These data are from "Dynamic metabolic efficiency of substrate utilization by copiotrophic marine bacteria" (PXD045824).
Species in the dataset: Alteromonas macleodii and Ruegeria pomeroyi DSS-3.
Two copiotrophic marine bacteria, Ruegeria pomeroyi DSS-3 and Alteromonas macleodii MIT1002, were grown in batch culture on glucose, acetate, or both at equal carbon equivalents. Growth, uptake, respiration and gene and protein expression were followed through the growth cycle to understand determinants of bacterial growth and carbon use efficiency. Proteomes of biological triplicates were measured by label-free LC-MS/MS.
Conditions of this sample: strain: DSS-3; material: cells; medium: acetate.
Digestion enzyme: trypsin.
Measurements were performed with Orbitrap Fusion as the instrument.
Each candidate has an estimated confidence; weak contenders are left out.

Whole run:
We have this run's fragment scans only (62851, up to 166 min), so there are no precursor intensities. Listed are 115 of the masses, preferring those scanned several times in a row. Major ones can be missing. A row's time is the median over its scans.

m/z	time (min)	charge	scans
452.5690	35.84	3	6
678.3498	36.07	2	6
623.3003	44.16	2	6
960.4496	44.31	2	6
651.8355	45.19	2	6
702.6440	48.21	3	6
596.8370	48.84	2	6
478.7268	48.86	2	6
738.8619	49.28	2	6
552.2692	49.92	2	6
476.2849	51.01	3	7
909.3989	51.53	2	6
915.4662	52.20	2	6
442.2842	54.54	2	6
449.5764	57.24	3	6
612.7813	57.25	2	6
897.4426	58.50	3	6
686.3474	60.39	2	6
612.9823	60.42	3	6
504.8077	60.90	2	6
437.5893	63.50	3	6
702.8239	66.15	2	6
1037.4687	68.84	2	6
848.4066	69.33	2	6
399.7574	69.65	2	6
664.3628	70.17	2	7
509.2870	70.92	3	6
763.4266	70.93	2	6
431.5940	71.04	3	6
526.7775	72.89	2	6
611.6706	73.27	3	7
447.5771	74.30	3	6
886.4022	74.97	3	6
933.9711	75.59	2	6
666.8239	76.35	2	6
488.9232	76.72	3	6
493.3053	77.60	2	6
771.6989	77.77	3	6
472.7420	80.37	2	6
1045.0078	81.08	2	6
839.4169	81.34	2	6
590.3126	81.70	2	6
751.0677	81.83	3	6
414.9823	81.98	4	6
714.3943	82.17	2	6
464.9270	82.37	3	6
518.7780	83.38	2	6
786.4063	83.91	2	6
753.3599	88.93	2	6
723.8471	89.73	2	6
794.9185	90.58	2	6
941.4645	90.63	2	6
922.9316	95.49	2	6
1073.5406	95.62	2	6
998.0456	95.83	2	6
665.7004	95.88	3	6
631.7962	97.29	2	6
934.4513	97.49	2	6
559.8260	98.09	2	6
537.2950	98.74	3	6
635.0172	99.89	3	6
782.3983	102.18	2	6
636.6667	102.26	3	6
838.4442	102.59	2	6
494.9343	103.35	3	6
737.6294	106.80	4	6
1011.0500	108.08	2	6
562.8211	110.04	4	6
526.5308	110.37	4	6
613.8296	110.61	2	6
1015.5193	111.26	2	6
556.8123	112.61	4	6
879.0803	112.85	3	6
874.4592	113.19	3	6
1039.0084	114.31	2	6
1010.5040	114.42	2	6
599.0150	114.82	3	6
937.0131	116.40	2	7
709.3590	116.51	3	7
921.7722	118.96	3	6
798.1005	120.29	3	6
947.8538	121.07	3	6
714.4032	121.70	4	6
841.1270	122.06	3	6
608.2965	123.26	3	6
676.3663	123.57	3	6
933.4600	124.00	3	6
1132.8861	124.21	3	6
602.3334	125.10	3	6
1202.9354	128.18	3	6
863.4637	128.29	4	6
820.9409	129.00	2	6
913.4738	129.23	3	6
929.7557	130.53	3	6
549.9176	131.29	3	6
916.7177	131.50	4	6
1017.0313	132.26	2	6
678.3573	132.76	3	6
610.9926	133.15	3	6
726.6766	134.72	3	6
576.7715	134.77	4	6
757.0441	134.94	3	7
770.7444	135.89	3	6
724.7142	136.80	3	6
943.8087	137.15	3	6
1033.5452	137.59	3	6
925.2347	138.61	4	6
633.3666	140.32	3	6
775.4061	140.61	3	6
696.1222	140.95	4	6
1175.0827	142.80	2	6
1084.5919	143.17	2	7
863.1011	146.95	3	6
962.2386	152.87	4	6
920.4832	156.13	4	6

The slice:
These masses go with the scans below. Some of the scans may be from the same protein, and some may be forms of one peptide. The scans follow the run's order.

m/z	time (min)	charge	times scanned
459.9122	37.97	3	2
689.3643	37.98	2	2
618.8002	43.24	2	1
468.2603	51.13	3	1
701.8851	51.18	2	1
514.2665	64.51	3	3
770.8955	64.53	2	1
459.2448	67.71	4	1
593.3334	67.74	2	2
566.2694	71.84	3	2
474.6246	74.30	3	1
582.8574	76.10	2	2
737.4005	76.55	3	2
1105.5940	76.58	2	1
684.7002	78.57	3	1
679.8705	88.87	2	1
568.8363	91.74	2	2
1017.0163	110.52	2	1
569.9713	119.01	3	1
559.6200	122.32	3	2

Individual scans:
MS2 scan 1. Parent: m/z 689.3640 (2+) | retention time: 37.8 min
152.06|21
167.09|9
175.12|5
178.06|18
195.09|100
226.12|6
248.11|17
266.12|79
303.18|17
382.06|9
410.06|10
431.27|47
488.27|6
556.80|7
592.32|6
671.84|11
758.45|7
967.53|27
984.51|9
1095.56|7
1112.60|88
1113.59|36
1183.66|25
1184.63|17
Match: GHAPQELVDQRK
Reliability: 90%
Next best: none close
Identified fragments: 167.09 a2, 195.09 b2, 226.12 internal PQ, 248.11 b3-H2O, 266.12 b3, 431.27 y3, 556.80 y9²⁺, 592.32 y10²⁺, 758.45 y6, 1112.60 y9

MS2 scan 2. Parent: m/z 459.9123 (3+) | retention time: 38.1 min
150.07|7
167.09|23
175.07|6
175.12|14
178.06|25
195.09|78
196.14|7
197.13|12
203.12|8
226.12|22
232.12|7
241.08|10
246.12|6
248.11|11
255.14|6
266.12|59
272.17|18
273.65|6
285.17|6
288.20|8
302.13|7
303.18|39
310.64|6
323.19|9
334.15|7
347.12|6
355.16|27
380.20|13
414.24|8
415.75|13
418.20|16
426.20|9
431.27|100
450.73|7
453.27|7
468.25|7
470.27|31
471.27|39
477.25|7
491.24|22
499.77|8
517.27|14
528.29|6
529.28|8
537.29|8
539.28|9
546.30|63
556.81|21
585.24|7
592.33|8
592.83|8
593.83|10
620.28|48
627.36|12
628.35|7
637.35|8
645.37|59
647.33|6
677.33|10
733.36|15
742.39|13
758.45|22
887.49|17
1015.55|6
Same neutral mass as scan 1, in a different charge state and at about the same time. Shared peaks include scan 1's b2, b3, y3, y6 and y9²⁺.
Match: GHAPQELVDQRK
Reliability: 99%
Next best: none close
Identified fragments: 167.09 a2, 195.09 b2, 226.12 internal PQ, 246.12 b5²⁺, 248.11 b3-H2O, 266.12 b3, 273.65 y4²⁺, 285.17 internal QR, 302.13 b6-NH3²⁺, 310.64 b6²⁺, 323.19 y5²⁺, 355.16 internal PQE, 414.24 y3-NH3, 426.20 internal APQE, 431.27 y3, 468.25 internal PQEL, 491.24 b5, 499.77 y8-NH3²⁺, 528.29 y4-H2O, 529.28 y4-NH3, 546.30 y4, 556.81 y9²⁺, 620.28 b6, 645.37 y5, 733.36 b7, 758.45 y6, 887.49 y7, 1015.55 y8

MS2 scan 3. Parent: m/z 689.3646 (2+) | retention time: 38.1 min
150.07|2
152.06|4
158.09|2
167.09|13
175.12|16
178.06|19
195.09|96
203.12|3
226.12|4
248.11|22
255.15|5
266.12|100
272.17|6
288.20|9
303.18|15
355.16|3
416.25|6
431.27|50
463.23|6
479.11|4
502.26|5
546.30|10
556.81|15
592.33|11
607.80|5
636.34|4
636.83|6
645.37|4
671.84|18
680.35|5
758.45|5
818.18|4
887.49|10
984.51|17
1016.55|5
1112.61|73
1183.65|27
Same neutral mass as scan 2, in a different charge state and at about the same time. The peaks in common include that scan's b2, b3, y3, y4, y5, y6, y7 and y9²⁺.
Match: GHAPQELVDQRK
Reliability: 99%
Next best: none close
Identified fragments: 167.09 a2, 195.09 b2, 226.12 internal PQ, 248.11 b3-H2O, 266.12 b3, 355.16 internal PQE, 431.27 y3, 546.30 y4, 556.81 y9²⁺, 592.33 y10²⁺, 607.80 b11-NH3²⁺, 645.37 y5, 680.35 precursor-H2O²⁺, 758.45 y6, 887.49 y7, 1112.61 y9, 1183.65 y10

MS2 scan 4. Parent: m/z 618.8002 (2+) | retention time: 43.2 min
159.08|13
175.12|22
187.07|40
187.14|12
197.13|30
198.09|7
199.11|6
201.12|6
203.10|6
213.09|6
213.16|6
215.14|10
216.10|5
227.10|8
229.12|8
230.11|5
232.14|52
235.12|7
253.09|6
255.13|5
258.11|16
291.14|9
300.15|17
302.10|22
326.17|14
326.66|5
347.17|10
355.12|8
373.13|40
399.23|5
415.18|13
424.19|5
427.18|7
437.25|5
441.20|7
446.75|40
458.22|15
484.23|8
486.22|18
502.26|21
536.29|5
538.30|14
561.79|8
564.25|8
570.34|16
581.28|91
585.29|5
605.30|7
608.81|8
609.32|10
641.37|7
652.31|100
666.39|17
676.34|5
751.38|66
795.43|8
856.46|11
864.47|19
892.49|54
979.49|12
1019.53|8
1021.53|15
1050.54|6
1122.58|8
Match: ADADLVAPHDGR
Reliability: 99%
Next best: none close
Identified fragments: 159.08 a2, 175.12 y1, 187.07 b2, 201.12 internal DL-CO, 213.16 internal LV, 229.12 internal DL, 230.11 a3, 232.14 y2, 235.12 internal PH, 253.09 internal HD, 258.11 b3, 300.15 internal ADL, 302.10 internal DAD, 326.66 y6²⁺, 347.17 y3, 355.12 b4-H2O, 373.13 b4, 415.18 internal DADL, 458.22 a5, 484.23 y4, 486.22 b5, 564.25 y5-NH3, 581.28 y5, 585.29 b6, 652.31 y6, 751.38 y7, 864.47 y8, 979.49 y9, 1050.54 y10
Probable co-eluting peptide: ITEPEKTVYR [z=2] - 215.14 b2, 437.25 y3, 538.30 y4, 666.39 y5, 795.43 y6, 892.49 y7, 1021.53 y8, 1122.58 y9

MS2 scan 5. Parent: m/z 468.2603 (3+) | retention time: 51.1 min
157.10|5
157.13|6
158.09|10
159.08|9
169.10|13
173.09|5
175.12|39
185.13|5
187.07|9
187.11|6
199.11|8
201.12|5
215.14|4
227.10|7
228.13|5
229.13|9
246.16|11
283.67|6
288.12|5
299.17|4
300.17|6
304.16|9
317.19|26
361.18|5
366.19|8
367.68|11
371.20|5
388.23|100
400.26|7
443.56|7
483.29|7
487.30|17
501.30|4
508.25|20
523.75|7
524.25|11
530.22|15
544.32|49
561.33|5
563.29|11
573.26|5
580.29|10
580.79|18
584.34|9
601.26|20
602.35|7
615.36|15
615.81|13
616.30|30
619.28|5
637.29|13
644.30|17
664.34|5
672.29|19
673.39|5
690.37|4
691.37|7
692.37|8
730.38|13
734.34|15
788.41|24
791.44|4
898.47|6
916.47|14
Match: KSALTTADAGVAAAR
Reliability: 99%
Next best: none close
Identified fragments: 157.10 internal GV, 157.13 internal AL-CO, 158.09 y1-NH3, 159.08 internal SA, 173.09 internal TA, 175.12 y1, 185.13 internal AL, 187.07 internal AD, 199.11 b2-NH3, 215.14 internal LT, 228.13 internal AGV, 229.13 y2-NH3, 246.16 y2, 288.12 internal TAD, 299.17 internal AGVA, 300.17 y3-NH3, 317.19 y3, 371.20 y4-NH3, 388.23 y4, 400.26 b4, 483.29 b5-H2O, 487.30 y5, 501.30 b5, 544.32 y6, 584.34 b6-H2O, 602.35 b6, 615.36 y7, 673.39 b7, 730.38 y8, 788.41 b8, 916.47 b10
Probable co-eluting peptide: DREEAAPEFADR [z=3] - 361.18 y3, 508.25 y4, 530.22 b4, 601.26 b5, 637.29 y5, 672.29 b6, 734.34 y6

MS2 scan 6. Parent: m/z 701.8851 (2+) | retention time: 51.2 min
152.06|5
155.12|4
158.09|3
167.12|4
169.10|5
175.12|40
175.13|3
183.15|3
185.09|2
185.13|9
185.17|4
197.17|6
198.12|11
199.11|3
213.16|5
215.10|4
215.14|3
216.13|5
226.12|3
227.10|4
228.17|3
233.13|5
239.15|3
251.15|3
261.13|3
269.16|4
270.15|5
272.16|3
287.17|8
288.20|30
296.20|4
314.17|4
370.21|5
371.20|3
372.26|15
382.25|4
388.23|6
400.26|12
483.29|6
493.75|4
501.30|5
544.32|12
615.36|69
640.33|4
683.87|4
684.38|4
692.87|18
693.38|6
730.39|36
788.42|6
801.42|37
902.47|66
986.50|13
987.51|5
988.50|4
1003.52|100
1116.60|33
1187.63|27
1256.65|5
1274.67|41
Same neutral mass as scan 5, in a different charge state and at about the same time. Shared peaks include that scan's b4, b5, b8, y1, y4, y6, y7 and y8.
Match: KSALTTADAGVAAAR
Reliability: 99%
Next best: none close
Identified fragments: 158.09 y1-NH3, 175.12 y1, 185.13 internal AL, 198.12 b2-H2O, 199.11 b2-NH3, 215.14 internal LT, 216.13 b2, 269.16 b3-H2O, 270.15 b3-NH3, 287.17 b3, 371.20 y4-NH3, 372.26 a4, 382.25 b4-H2O, 388.23 y4, 400.26 b4, 483.29 b5-H2O, 493.75 y11-NH3²⁺, 501.30 b5, 544.32 y6, 615.36 y7, 692.87 precursor-H2O²⁺, 730.39 y8, 788.42 b8, 801.42 y9, 902.47 y10, 986.50 y11-NH3, 1003.52 y11, 1116.60 y12, 1187.63 y13, 1256.65 y14-H2O, 1274.67 y14

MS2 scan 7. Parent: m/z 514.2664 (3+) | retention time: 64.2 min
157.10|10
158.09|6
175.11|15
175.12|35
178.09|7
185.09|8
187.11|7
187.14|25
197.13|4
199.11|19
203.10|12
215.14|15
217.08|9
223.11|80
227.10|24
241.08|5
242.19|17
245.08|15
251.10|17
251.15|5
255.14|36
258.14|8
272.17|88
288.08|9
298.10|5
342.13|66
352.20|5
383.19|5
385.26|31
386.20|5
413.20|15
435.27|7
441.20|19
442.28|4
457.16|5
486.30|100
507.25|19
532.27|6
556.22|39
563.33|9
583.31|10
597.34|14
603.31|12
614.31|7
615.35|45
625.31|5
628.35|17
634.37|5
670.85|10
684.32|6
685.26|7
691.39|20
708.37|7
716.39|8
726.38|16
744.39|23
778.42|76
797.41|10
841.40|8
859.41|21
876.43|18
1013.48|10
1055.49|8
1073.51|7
Match: LKPEDVDEETLPR
Reliability: 99%
Next best: none close
Identified fragments: 158.09 y1-NH3, 175.12 y1, 187.14 internal TL-CO, 197.13 internal TL-H2O, 199.11 internal PE-CO, 215.14 internal TL, 217.08 internal ED-CO, 227.10 internal PE, 242.19 b2, 245.08 internal ED, 255.14 y2-NH3, 272.17 y2, 342.13 internal PED, 385.26 y3, 441.20 internal PEDV, 486.30 y4, 556.22 internal PEDVD, 583.31 b5, 615.35 y5, 726.38 y6-H2O, 744.39 y6, 797.41 b7, 841.40 y7-H2O, 859.41 y7, 1055.49 b9, 1073.51 y9

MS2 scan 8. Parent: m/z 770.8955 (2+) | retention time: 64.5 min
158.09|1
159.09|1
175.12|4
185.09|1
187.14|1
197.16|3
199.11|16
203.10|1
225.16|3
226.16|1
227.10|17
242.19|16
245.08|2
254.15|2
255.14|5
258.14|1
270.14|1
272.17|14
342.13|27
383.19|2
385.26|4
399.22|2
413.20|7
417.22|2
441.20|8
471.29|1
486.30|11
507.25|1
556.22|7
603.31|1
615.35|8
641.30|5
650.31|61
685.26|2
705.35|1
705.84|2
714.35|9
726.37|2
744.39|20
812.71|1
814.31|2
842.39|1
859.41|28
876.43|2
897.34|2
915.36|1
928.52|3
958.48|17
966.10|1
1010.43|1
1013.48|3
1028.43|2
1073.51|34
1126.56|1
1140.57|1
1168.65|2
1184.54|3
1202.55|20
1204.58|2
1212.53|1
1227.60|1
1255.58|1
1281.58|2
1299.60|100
Same neutral mass as scan 7, at another charge and at about the same time. The peaks in common include scan 7's y1, y2, y3, y4, y5, y6, y7 and y9.
Match: LKPEDVDEETLPR
Reliability: 99%
Next best: none close
Identified fragments: 158.09 y1-NH3, 175.12 y1, 199.11 internal PE-CO, 225.16 b2-NH3, 226.16 internal KP, 227.10 internal PE, 242.19 b2, 245.08 internal ED, 255.14 y2-NH3, 272.17 y2, 342.13 internal PED, 385.26 y3, 441.20 internal PEDV, 486.30 y4, 556.22 internal PEDVD, 615.35 y5, 641.30 y11-H2O²⁺, 650.31 y11²⁺, 685.26 internal PEDVDE, 705.35 y12-H2O²⁺, 705.84 y12-NH3²⁺, 714.35 y12²⁺, 726.37 y6-H2O, 744.39 y6, 842.39 y7-NH3, 859.41 y7, 958.48 y8, 1073.51 y9, 1184.54 y10-H2O, 1202.55 y10, 1281.58 y11-H2O, 1299.60 y11

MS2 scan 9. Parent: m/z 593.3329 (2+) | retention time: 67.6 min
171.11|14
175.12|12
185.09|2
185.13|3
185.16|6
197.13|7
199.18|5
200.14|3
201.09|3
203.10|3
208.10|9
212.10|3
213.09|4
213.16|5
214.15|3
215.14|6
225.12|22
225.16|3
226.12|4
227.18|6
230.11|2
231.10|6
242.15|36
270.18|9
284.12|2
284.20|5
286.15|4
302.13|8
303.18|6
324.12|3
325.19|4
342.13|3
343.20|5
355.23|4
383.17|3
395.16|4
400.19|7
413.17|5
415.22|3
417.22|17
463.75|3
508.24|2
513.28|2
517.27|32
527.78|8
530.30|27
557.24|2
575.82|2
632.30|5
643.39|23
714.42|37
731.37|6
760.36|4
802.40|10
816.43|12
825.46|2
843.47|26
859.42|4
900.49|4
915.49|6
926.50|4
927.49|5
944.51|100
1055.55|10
Match: LQTEALLNQR
Reliability: 99%
Next best: none close
Identified fragments: 175.12 y1, 185.13 internal AL, 199.18 internal LL-CO, 201.09 internal EA, 203.10 internal TE-CO, 212.10 internal QT-H2O, 213.09 internal TE-H2O, 214.15 a2, 225.12 b2-NH3, 227.18 internal LL, 230.11 internal QT, 231.10 internal TE, 242.15 b2, 284.12 internal TEA-H2O, 286.15 y2-NH3, 302.13 internal TEA, 303.18 y2, 325.19 b3-H2O, 343.20 b3, 400.19 y3-NH3, 415.22 internal TEAL, 417.22 y3, 513.28 y4-NH3, 527.78 y9-H2O²⁺, 530.30 y4, 643.39 y5, 714.42 y6, 825.46 y7-H2O, 843.47 y7, 926.50 y8-H2O, 927.49 y8-NH3, 944.51 y8, 1055.55 y9-NH3

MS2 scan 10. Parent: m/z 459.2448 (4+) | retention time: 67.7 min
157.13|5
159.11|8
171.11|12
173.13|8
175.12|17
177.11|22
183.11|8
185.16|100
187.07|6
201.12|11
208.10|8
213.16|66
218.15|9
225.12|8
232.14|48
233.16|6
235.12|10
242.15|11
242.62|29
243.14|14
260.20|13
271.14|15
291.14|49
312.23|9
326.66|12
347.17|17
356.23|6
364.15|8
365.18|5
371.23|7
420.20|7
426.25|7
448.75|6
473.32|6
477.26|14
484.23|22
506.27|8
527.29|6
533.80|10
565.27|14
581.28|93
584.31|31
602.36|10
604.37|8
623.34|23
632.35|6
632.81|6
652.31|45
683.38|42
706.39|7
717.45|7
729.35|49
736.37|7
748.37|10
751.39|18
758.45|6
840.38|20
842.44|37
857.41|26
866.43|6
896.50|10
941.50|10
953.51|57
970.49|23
Against scan 4, this peptide measures about 597.36 Da heavier. Recurring here: scan 4's y1, y2, y3, y4, y5, y6, y6²⁺ and y7. Shifted by that mass: that scan's b4 to 970.49 (b9 here).
Match: LQSIRADADLVAPHDGR
Reliability: 99%
Next best: none close
Identified fragments: 175.12 y1, 225.12 b2-NH3, 232.14 y2, 242.15 b2, 242.62 y4²⁺, 291.14 y5²⁺, 326.66 y6²⁺, 347.17 y3, 484.23 y4, 581.28 y5, 652.31 y6, 751.39 y7, 970.49 b9

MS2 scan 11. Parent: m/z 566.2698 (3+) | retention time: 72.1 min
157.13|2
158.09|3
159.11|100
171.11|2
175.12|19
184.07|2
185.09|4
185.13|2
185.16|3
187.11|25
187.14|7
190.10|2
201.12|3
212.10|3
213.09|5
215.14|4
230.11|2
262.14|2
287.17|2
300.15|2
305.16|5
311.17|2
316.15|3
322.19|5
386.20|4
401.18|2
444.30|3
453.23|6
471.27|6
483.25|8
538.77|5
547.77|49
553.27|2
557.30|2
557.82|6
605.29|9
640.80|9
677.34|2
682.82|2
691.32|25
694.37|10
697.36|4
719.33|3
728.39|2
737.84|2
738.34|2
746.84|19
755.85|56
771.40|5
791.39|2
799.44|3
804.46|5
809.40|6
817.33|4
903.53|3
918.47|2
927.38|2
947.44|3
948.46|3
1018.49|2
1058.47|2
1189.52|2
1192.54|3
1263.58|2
Match: SVETADERDQLMFR
Reliability: 99%
Next best: none close
Identified fragments: 158.09 y1-NH3, 159.11 a2, 175.12 y1, 187.11 b2, 305.16 y2-NH3, 316.15 b3, 322.19 y2, 401.18 internal DER, 453.23 y3, 483.25 y7²⁺, 538.77 y8-H2O²⁺, 547.77 y8²⁺, 605.29 y9²⁺, 640.80 y10²⁺, 677.34 y5-NH3, 682.82 y11-NH3²⁺, 694.37 y5, 746.84 y12-H2O²⁺, 755.85 y12²⁺, 809.40 y6, 948.46 y7-NH3, 1192.54 y9-NH3, 1263.58 y10-NH3
Probable co-eluting peptide: LADLDDLSNR [z=2] - 185.13 b2, 300.15 b3, 719.33 y6, 947.44 y8, 1018.49 y9

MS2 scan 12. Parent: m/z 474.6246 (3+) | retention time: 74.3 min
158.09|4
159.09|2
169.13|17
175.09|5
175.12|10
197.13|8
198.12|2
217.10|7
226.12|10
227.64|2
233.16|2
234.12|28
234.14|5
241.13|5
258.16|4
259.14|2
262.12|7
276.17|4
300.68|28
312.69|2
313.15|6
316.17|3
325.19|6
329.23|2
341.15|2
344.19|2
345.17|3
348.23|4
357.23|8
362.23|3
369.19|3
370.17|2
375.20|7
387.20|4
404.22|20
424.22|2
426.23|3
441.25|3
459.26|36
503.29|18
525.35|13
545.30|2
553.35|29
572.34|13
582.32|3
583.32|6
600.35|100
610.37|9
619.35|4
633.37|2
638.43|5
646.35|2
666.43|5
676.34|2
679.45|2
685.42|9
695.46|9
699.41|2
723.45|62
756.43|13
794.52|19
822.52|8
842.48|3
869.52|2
Match: TRVPVIGVPVQTR
Reliability: 99%
Next best: none close
Identified fragments: 158.09 y1-NH3, 169.13 internal VP-CO, 175.12 y1, 197.13 internal VP, 227.64 b4²⁺, 241.13 b2-NH3, 258.16 b2, 259.14 y2-NH3, 276.17 y2, 300.68 y5²⁺, 325.19 internal PVQ, 329.23 a3, 357.23 b3, 362.23 b7²⁺, 387.20 y3-NH3, 404.22 y3, 426.23 internal PVQT, 503.29 y4, 525.35 a5, 553.35 b5, 583.32 y5-NH3, 600.35 y5, 638.43 a6, 666.43 b6, 695.46 a7, 699.41 y6, 723.45 b7, 756.43 y7, 794.52 a8, 822.52 b8, 869.52 y8
Probable co-eluting peptide: NFLLPQSK [z=2] - 234.14 y2, 262.12 b2, 375.20 b3, 459.26 y4, 572.34 y5, 685.42 y6

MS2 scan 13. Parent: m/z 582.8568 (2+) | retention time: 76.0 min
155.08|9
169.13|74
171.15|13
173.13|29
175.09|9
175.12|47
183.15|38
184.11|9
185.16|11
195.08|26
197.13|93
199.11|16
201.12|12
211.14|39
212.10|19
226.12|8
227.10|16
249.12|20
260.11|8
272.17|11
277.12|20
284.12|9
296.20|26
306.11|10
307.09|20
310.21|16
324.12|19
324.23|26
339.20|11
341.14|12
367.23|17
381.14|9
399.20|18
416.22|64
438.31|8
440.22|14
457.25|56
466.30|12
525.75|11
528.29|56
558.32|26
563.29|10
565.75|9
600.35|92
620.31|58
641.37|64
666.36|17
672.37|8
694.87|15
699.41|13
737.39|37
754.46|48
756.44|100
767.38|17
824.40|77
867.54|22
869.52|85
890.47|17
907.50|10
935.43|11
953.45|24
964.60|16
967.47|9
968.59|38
Compared with scan 12, this peptide measures about 257.15 Da lighter. The peaks in common include scan 12's y1, y5, y6, y7 and y8. Shifted by that mass: that scan's b5 to 296.20 (b3 here), b7 to 466.30 (b5 here).
Match: VPVIGVPVQTR
Reliability: 99%
Next best: none close
Identified fragments: 169.13 a2, 175.12 y1, 197.13 b2, 296.20 b3, 310.21 internal PVI, 367.23 internal PVIG, 466.30 b5, 600.35 y5, 699.41 y6, 756.44 y7, 869.52 y8, 968.59 y9

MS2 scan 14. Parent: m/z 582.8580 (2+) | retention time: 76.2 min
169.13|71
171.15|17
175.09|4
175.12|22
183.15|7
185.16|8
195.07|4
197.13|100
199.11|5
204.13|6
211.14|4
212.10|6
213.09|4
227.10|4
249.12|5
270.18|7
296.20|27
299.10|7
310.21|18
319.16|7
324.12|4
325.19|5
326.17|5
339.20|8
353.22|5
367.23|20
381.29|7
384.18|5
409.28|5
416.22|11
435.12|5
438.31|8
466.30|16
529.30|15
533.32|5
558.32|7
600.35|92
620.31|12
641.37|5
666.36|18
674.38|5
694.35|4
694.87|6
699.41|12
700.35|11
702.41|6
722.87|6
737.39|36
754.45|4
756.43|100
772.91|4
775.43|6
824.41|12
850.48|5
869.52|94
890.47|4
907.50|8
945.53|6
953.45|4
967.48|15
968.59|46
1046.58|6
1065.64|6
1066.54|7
The same precursor as scan 13 and at about the same time. Shared peaks include that scan's b3, b5, y1, y5, y6, y7, y8 and y9.
Match: VPVIGVPVQTR
Reliability: 99%
Next best: none close
Identified fragments: 169.13 a2, 175.12 y1, 197.13 b2, 270.18 internal VIG, 296.20 b3, 310.21 internal PVI, 325.19 internal PVQ, 353.22 internal GVPV, 367.23 internal PVIG, 381.29 a4, 409.28 b4, 466.30 b5, 533.32 y10²⁺, 600.35 y5, 699.41 y6, 756.43 y7, 869.52 y8, 968.59 y9, 1065.64 y10

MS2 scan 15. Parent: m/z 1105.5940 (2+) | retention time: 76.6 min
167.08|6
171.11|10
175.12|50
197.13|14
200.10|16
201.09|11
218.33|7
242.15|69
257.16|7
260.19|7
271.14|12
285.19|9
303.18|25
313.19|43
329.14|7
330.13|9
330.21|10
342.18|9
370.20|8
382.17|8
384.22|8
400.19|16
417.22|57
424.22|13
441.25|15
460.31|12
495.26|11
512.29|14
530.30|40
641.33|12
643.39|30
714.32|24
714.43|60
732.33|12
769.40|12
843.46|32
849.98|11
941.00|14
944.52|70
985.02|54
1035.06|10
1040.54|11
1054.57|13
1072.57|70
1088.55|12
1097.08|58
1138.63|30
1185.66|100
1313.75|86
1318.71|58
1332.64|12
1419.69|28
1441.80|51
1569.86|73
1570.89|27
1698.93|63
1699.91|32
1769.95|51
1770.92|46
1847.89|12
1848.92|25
Relative to scan 9, this peptide measures about 1024.52 Da heavier. Shared peaks include scan 9's y1, y2, y3, y4, y5, y6, y7 and y8.
Match: AAVAQAEQQKLQTEALLNQR
Reliability: 99%
Next best: none close
Identified fragments: 171.11 internal AV, 175.12 y1, 200.10 internal AQ, 201.09 internal AE, 242.15 b3, 257.16 internal QK, 271.14 internal AQA, 285.19 a4, 303.18 y2, 313.19 b4, 329.14 internal QAE, 400.19 y3-NH3, 417.22 y3, 424.22 b5-NH3, 441.25 b5, 495.26 b6-NH3, 512.29 b6, 530.30 y4, 641.33 b7, 643.39 y5, 714.43 y6, 769.40 b8, 843.46 y7, 941.00 y16-NH3²⁺, 944.52 y8, 985.02 y17²⁺, 1054.57 y9-H2O, 1072.57 y9, 1097.08 precursor-NH3²⁺, 1138.63 b11, 1185.66 y10, 1313.75 y11, 1441.80 y12, 1569.86 y13, 1698.93 y14, 1769.95 y15

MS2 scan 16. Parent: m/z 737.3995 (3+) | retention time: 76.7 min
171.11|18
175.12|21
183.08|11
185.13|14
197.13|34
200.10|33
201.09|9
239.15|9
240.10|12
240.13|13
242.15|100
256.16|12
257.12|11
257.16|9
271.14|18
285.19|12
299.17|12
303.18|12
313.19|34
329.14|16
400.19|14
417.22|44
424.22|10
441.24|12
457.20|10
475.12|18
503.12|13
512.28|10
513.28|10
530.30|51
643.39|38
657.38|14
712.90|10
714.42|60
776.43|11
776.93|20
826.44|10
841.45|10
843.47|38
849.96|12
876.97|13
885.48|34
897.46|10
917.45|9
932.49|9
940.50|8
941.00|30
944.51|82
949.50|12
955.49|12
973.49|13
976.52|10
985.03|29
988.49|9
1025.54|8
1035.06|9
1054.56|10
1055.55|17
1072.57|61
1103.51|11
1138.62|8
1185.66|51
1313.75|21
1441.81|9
The same neutral mass as scan 15, in a different charge state and at about the same time. The peaks in common include that scan's y6, y7, y8, y9, y10, y11, y12 and y17²⁺.
Match: AAVAQAEQQKLQTEALLNQR
Reliability: 99%
Next best: none close
Identified fragments: 171.11 internal AV, 175.12 y1, 183.08 internal AE-H2O, 185.13 internal AL, 200.10 internal AQ, 201.09 internal AE, 242.15 b3, 257.12 internal QQ, 257.16 internal QK, 271.14 internal AQA, 285.19 a4, 299.17 internal VAQ, 303.18 y2, 313.19 b4, 329.14 internal QAE, 400.19 y3-NH3, 417.22 y3, 424.22 b5-NH3, 441.24 b5, 457.20 internal QAEQ, 512.28 b6, 513.28 b10²⁺, 530.30 y4, 643.39 y5, 657.38 y11²⁺, 712.90 y12-NH3²⁺, 714.42 y6, 776.43 y13-H2O²⁺, 776.93 y13-NH3²⁺, 826.44 y7-NH3, 841.45 y14-NH3²⁺, 843.47 y7, 849.96 y14²⁺, 876.97 y15-NH3²⁺, 885.48 y15²⁺, 940.50 y16-H2O²⁺, 941.00 y16-NH3²⁺, 944.51 y8, 949.50 y16²⁺, 976.52 y17-NH3²⁺, 985.03 y17²⁺, 1025.54 b10, 1054.56 y9-H2O, 1055.55 y9-NH3, 1072.57 y9, 1138.62 b11, 1185.66 y10, 1313.75 y11, 1441.81 y12

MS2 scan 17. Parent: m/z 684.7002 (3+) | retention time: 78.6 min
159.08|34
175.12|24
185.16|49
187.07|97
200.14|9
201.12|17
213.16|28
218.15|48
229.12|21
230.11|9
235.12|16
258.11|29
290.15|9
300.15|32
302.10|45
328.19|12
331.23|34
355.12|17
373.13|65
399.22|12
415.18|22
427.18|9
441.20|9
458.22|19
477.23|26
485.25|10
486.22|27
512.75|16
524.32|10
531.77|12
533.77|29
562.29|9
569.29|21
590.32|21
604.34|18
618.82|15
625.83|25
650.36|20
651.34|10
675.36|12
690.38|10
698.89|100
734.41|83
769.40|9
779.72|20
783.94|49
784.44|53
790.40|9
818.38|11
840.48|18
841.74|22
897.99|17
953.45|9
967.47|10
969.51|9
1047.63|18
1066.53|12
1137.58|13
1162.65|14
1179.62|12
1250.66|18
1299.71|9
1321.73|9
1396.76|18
Compared with scan 4, the neutral mass is about 815.49 Da heavier. The peaks in common include scan 4's b2, b3, b4 and b5. Shifted by that mass, divided by the ion's charge: scan 4's y2 to 1047.63 (y9 here), y3 to 1162.65 (y10 here), y4 to 1299.71 (y11 here), y5 to 1396.76 (y12 here), y6²⁺ to 734.41 (y13²⁺ here).
Match: ADADLVAPHDGRVQYILAK
Reliability: 99%
Next best: none close
Identified fragments: 159.08 a2, 185.16 internal LV-CO, 187.07 b2, 200.14 y2-H2O, 201.12 y2-NH3, 213.16 internal LV, 218.15 y2, 229.12 internal DL, 230.11 a3, 235.12 internal PH, 258.11 b3, 300.15 internal ADL, 302.10 internal DAD, 328.19 internal DLV, 331.23 y3, 355.12 b4-H2O, 373.13 b4, 399.22 internal ADLV, 415.18 internal DADL, 458.22 a5, 486.22 b5, 524.32 y9²⁺, 650.36 y11²⁺, 690.38 y12-NH3²⁺, 698.89 y12²⁺, 734.41 y13²⁺, 783.94 y14²⁺, 784.44 y14²⁺ M+1, 840.48 y15²⁺, 897.99 y16²⁺, 1047.63 y9, 1162.65 y10, 1299.71 y11, 1396.76 y12

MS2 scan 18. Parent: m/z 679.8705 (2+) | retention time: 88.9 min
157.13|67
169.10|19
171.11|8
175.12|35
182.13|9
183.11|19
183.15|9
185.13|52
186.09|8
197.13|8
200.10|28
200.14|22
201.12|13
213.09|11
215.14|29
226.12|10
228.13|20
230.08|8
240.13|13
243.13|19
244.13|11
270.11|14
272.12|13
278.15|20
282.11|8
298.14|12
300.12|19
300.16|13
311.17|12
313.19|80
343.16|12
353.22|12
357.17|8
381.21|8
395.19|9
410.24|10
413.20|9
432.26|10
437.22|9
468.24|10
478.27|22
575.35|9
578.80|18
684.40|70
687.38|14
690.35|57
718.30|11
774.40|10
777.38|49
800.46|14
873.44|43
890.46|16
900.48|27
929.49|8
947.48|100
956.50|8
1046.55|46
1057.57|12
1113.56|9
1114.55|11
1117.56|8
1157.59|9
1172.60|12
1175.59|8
Match: LAQVGLSPDSIMK
Reliability: 99%
Next best: none close
Identified fragments: 157.13 a2, 171.11 internal GL, 183.11 internal LS-H2O, 185.13 b2, 200.10 internal AQ, 200.14 internal QV-CO, 201.12 internal LS, 213.09 internal PD, 228.13 internal QV, 278.15 y2, 282.11 internal SPD-H2O, 300.12 internal SPD, 313.19 b3, 413.20 internal LSPD, 437.22 y8-NH3²⁺, 478.27 y4, 578.80 y11-H2O²⁺, 690.35 y6, 777.38 y7, 873.44 y8-NH3, 890.46 y8, 947.48 y9, 1046.55 y10, 1157.59 y11-NH3

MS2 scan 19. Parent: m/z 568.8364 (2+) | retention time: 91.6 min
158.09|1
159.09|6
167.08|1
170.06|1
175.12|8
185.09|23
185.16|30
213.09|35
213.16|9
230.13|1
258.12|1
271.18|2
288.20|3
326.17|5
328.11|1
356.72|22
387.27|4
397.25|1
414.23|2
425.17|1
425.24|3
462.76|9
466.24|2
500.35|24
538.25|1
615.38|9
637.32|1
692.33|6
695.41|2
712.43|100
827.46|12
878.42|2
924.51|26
Match: VLPDPDLVIR
Reliability: 99%
Next best: none close
Identified fragments: 158.09 y1-NH3, 175.12 y1, 185.09 internal PD-CO, 185.16 a2, 213.09 internal PD, 213.16 b2, 271.18 y2-NH3, 288.20 y2, 326.17 internal LPD, 328.11 internal DPD, 356.72 y6²⁺, 387.27 y3, 414.23 y7²⁺, 425.17 internal PDPD, 425.24 b4, 462.76 y8²⁺, 500.35 y4, 538.25 internal PDPDL, 615.38 y5, 637.32 b6, 695.41 y6-NH3, 712.43 y6, 827.46 y7, 924.51 y8

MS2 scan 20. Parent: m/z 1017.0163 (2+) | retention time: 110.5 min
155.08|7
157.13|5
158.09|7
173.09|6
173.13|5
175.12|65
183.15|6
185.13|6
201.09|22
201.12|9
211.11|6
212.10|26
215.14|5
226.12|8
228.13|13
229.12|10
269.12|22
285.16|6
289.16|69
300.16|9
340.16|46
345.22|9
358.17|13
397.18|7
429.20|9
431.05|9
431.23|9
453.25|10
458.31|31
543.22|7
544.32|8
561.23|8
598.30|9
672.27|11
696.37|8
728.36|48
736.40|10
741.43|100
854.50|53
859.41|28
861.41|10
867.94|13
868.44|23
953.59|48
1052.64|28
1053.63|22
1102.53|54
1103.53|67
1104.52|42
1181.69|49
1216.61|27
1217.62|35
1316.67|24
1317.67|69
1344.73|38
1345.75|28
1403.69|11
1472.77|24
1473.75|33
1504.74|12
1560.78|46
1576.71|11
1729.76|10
Match: EYGPNQYEVVIGPEIGLR
Reliability: 99%
Next best: none close
Identified fragments: 158.09 y1-NH3, 175.12 y1, 269.12 internal GPN, 300.16 internal EIG, 340.16 internal PNQ, 345.22 y3, 397.18 internal GPNQ, 458.31 y4, 543.22 b5-H2O, 561.23 b5, 672.27 b6-NH3, 741.43 y7, 854.50 y8, 953.59 y9, 1052.64 y10, 1181.69 y11, 1344.73 y12
Probable co-eluting peptide: TAGGALSGVTIGSVMPNLDGGR [z=2] - 173.09 b2, 289.16 y3, 358.17 b5, 859.41 y8, 1102.53 y11, 1316.67 y13

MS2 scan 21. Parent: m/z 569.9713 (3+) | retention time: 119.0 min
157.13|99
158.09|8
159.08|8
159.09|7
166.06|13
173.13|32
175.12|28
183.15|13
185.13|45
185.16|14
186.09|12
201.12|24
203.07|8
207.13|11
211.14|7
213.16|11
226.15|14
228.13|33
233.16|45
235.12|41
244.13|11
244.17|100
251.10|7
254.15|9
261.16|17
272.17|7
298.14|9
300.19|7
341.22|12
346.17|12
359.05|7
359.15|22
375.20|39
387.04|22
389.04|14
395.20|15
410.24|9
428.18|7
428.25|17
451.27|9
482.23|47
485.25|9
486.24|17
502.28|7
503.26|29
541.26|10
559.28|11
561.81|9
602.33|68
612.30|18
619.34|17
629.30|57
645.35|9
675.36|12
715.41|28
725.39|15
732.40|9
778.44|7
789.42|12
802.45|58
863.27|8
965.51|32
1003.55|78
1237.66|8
Match: ALSGVDSLYSIVQMPK
Reliability: 99%
Next best: none close
Identified fragments: 157.13 a2, 173.13 internal LS-CO, 185.13 b2, 185.16 internal IV-CO, 201.12 internal LS, 203.07 internal DS, 213.16 internal IV, 226.15 y2-H2O, 228.13 internal VQ, 244.13 internal SGV, 244.17 y2, 251.10 internal YS, 254.15 b3-H2O, 300.19 internal SIV, 341.22 internal IVQ, 359.15 internal SGVD, 375.20 y3, 410.24 b5-H2O, 428.25 b5, 485.25 y4-H2O, 486.24 y4-NH3, 503.26 y4, 602.33 y5, 612.30 b7-H2O, 715.41 y6, 802.45 y7, 965.51 y8

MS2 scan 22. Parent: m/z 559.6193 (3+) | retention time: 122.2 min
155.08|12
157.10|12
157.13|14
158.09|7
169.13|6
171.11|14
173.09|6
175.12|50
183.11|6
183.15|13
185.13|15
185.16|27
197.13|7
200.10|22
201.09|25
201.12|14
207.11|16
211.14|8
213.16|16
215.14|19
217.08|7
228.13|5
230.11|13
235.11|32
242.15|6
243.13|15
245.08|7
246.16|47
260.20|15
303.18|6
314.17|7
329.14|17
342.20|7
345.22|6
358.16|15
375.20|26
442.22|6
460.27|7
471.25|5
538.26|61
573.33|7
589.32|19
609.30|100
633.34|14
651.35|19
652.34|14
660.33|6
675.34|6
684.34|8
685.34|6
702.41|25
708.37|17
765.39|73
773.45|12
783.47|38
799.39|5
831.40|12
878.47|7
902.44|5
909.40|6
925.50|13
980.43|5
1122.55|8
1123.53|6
Match: GAAEILDELGVAYEAR
Reliability: 99%
Next best: none close
Identified fragments: 157.10 internal GV, 158.09 y1-NH3, 171.11 internal LG, 173.09 internal AE-CO, 175.12 y1, 200.10 b3, 201.09 internal AE, 207.11 internal AY-CO, 215.14 internal EI-CO, 217.08 internal DE-CO, 228.13 internal GVA, 235.11 internal AY, 243.13 internal EI, 245.08 internal DE, 246.16 y2, 314.17 internal AEI, 329.14 b4, 342.20 internal ILD, 375.20 y3, 442.22 b5, 538.26 y4, 609.30 y5, 708.37 y6, 765.39 y7, 878.47 y8, 1122.55 y10
Probable co-eluting peptide: IPMTPSGFAALEAELK [z=3] - 211.14 b2, 260.20 y2, 460.27 y4, 589.32 y5, 702.41 y6, 831.40 b8, 902.44 b9

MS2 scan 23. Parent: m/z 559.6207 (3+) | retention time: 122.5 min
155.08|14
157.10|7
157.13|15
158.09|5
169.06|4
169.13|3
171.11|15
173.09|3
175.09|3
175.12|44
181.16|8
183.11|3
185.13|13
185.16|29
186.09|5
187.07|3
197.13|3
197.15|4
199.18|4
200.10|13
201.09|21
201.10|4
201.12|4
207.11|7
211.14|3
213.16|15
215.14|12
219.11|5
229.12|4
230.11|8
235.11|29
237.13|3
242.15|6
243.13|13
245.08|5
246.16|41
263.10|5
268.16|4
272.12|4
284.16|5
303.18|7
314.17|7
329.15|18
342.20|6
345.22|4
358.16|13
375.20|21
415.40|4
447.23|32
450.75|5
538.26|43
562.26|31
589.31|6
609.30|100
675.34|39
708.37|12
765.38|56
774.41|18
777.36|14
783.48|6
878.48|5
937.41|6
The same precursor as scan 22 and at about the same time. The peaks in common include that scan's y1, y2, y3, y4, y5, y6, y7 and y8.
Match: GAAEILDELGVAYEAR
Reliability: 99%
Next best: none close
Identified fragments: 157.10 internal GV, 158.09 y1-NH3, 171.11 internal LG, 173.09 internal AE-CO, 175.12 y1, 200.10 b3, 201.09 internal AE, 201.12 internal LD-CO, 207.11 internal AY-CO, 215.14 internal EI-CO, 229.12 internal LD, 235.11 internal AY, 243.13 internal EI, 245.08 internal DE, 246.16 y2, 272.12 internal AAE, 314.17 internal AEI, 329.15 b4, 342.20 internal ILD, 358.16 internal LDE, 375.20 y3, 538.26 y4, 609.30 y5, 708.37 y6, 765.38 y7, 878.48 y8

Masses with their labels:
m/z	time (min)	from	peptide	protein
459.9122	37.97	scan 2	GHAPQELVDQRK	Multidrug resistance protein MdtA-like barrel-sandwich hybrid domain-containing protein (Q5LWQ4)
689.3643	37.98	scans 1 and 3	GHAPQELVDQRK	Multidrug resistance protein MdtA-like barrel-sandwich hybrid domain-containing protein (Q5LWQ4)
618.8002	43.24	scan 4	ADADLVAPHDGR	Multidrug resistance protein MdtA-like barrel-sandwich hybrid domain-containing protein (Q5LWQ4)
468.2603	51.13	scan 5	KSALTTADAGVAAAR	Multidrug resistance protein MdtA-like barrel-sandwich hybrid domain-containing protein (Q5LWQ4)
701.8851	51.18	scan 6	KSALTTADAGVAAAR	Multidrug resistance protein MdtA-like barrel-sandwich hybrid domain-containing protein (Q5LWQ4)
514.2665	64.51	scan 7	LKPEDVDEETLPR	uppS
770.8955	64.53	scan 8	LKPEDVDEETLPR	uppS
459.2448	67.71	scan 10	LQSIRADADLVAPHDGR	Multidrug resistance protein MdtA-like barrel-sandwich hybrid domain-containing protein (Q5LWQ4)
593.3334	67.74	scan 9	LQTEALLNQR	Multidrug resistance protein MdtA-like barrel-sandwich hybrid domain-containing protein (Q5LWQ4)
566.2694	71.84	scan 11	SVETADERDQLMFR	Multidrug resistance protein MdtA-like barrel-sandwich hybrid domain-containing protein (Q5LWQ4)
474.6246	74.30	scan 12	TRVPVIGVPVQTR	purE
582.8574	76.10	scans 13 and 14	VPVIGVPVQTR	purE
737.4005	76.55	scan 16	AAVAQAEQQKLQTEALLNQR	Multidrug resistance protein MdtA-like barrel-sandwich hybrid domain-containing protein (Q5LWQ4)
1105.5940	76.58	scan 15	AAVAQAEQQKLQTEALLNQR	Multidrug resistance protein MdtA-like barrel-sandwich hybrid domain-containing protein (Q5LWQ4)
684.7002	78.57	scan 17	ADADLVAPHDGRVQYILAK	Multidrug resistance protein MdtA-like barrel-sandwich hybrid domain-containing protein (Q5LWQ4)
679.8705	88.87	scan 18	LAQVGLSPDSIMK	Glutamine synthetase family protein (Q5LSE3)
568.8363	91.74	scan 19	VLPDPDLVIR	uppS
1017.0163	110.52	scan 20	EYGPNQYEVVIGPEIGLR	Glutamine synthetase family protein (Q5LSE3)
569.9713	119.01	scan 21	ALSGVDSLYSIVQMPK	purE
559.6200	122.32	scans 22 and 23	GAAEILDELGVAYEAR	purE

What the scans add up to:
- Scans 1, 2, 3, 4, 5, 6, 9, 10, 11, 15, 16 and 17: 8 peptides of Multidrug resistance protein MdtA-like barrel-sandwich hybrid domain-containing protein (SPO0111, Q5LWQ4). These scans cover residues 119-138, 159-184, 204-227 and 296-309 of its 354 residues.
- Scans 7, 8 and 19: 2 peptides of Isoprenyl transferase (uppS, Q5LSV1). These scans cover residues 162-174 and 180-189 of its 243 residues.
- Scans 12, 13, 14, 21, 22 and 23: 4 peptides of N5-carboxyaminoimidazole ribonucleotide mutase (purE, Q5LV09). These scans cover residues 21-36 and 80-108 of its 162 residues.
- Scans 18 and 20: 2 peptides of Glutamine synthetase family protein (SPO1825, Q5LSE3). These scans cover residues 157-187 of its 433 residues.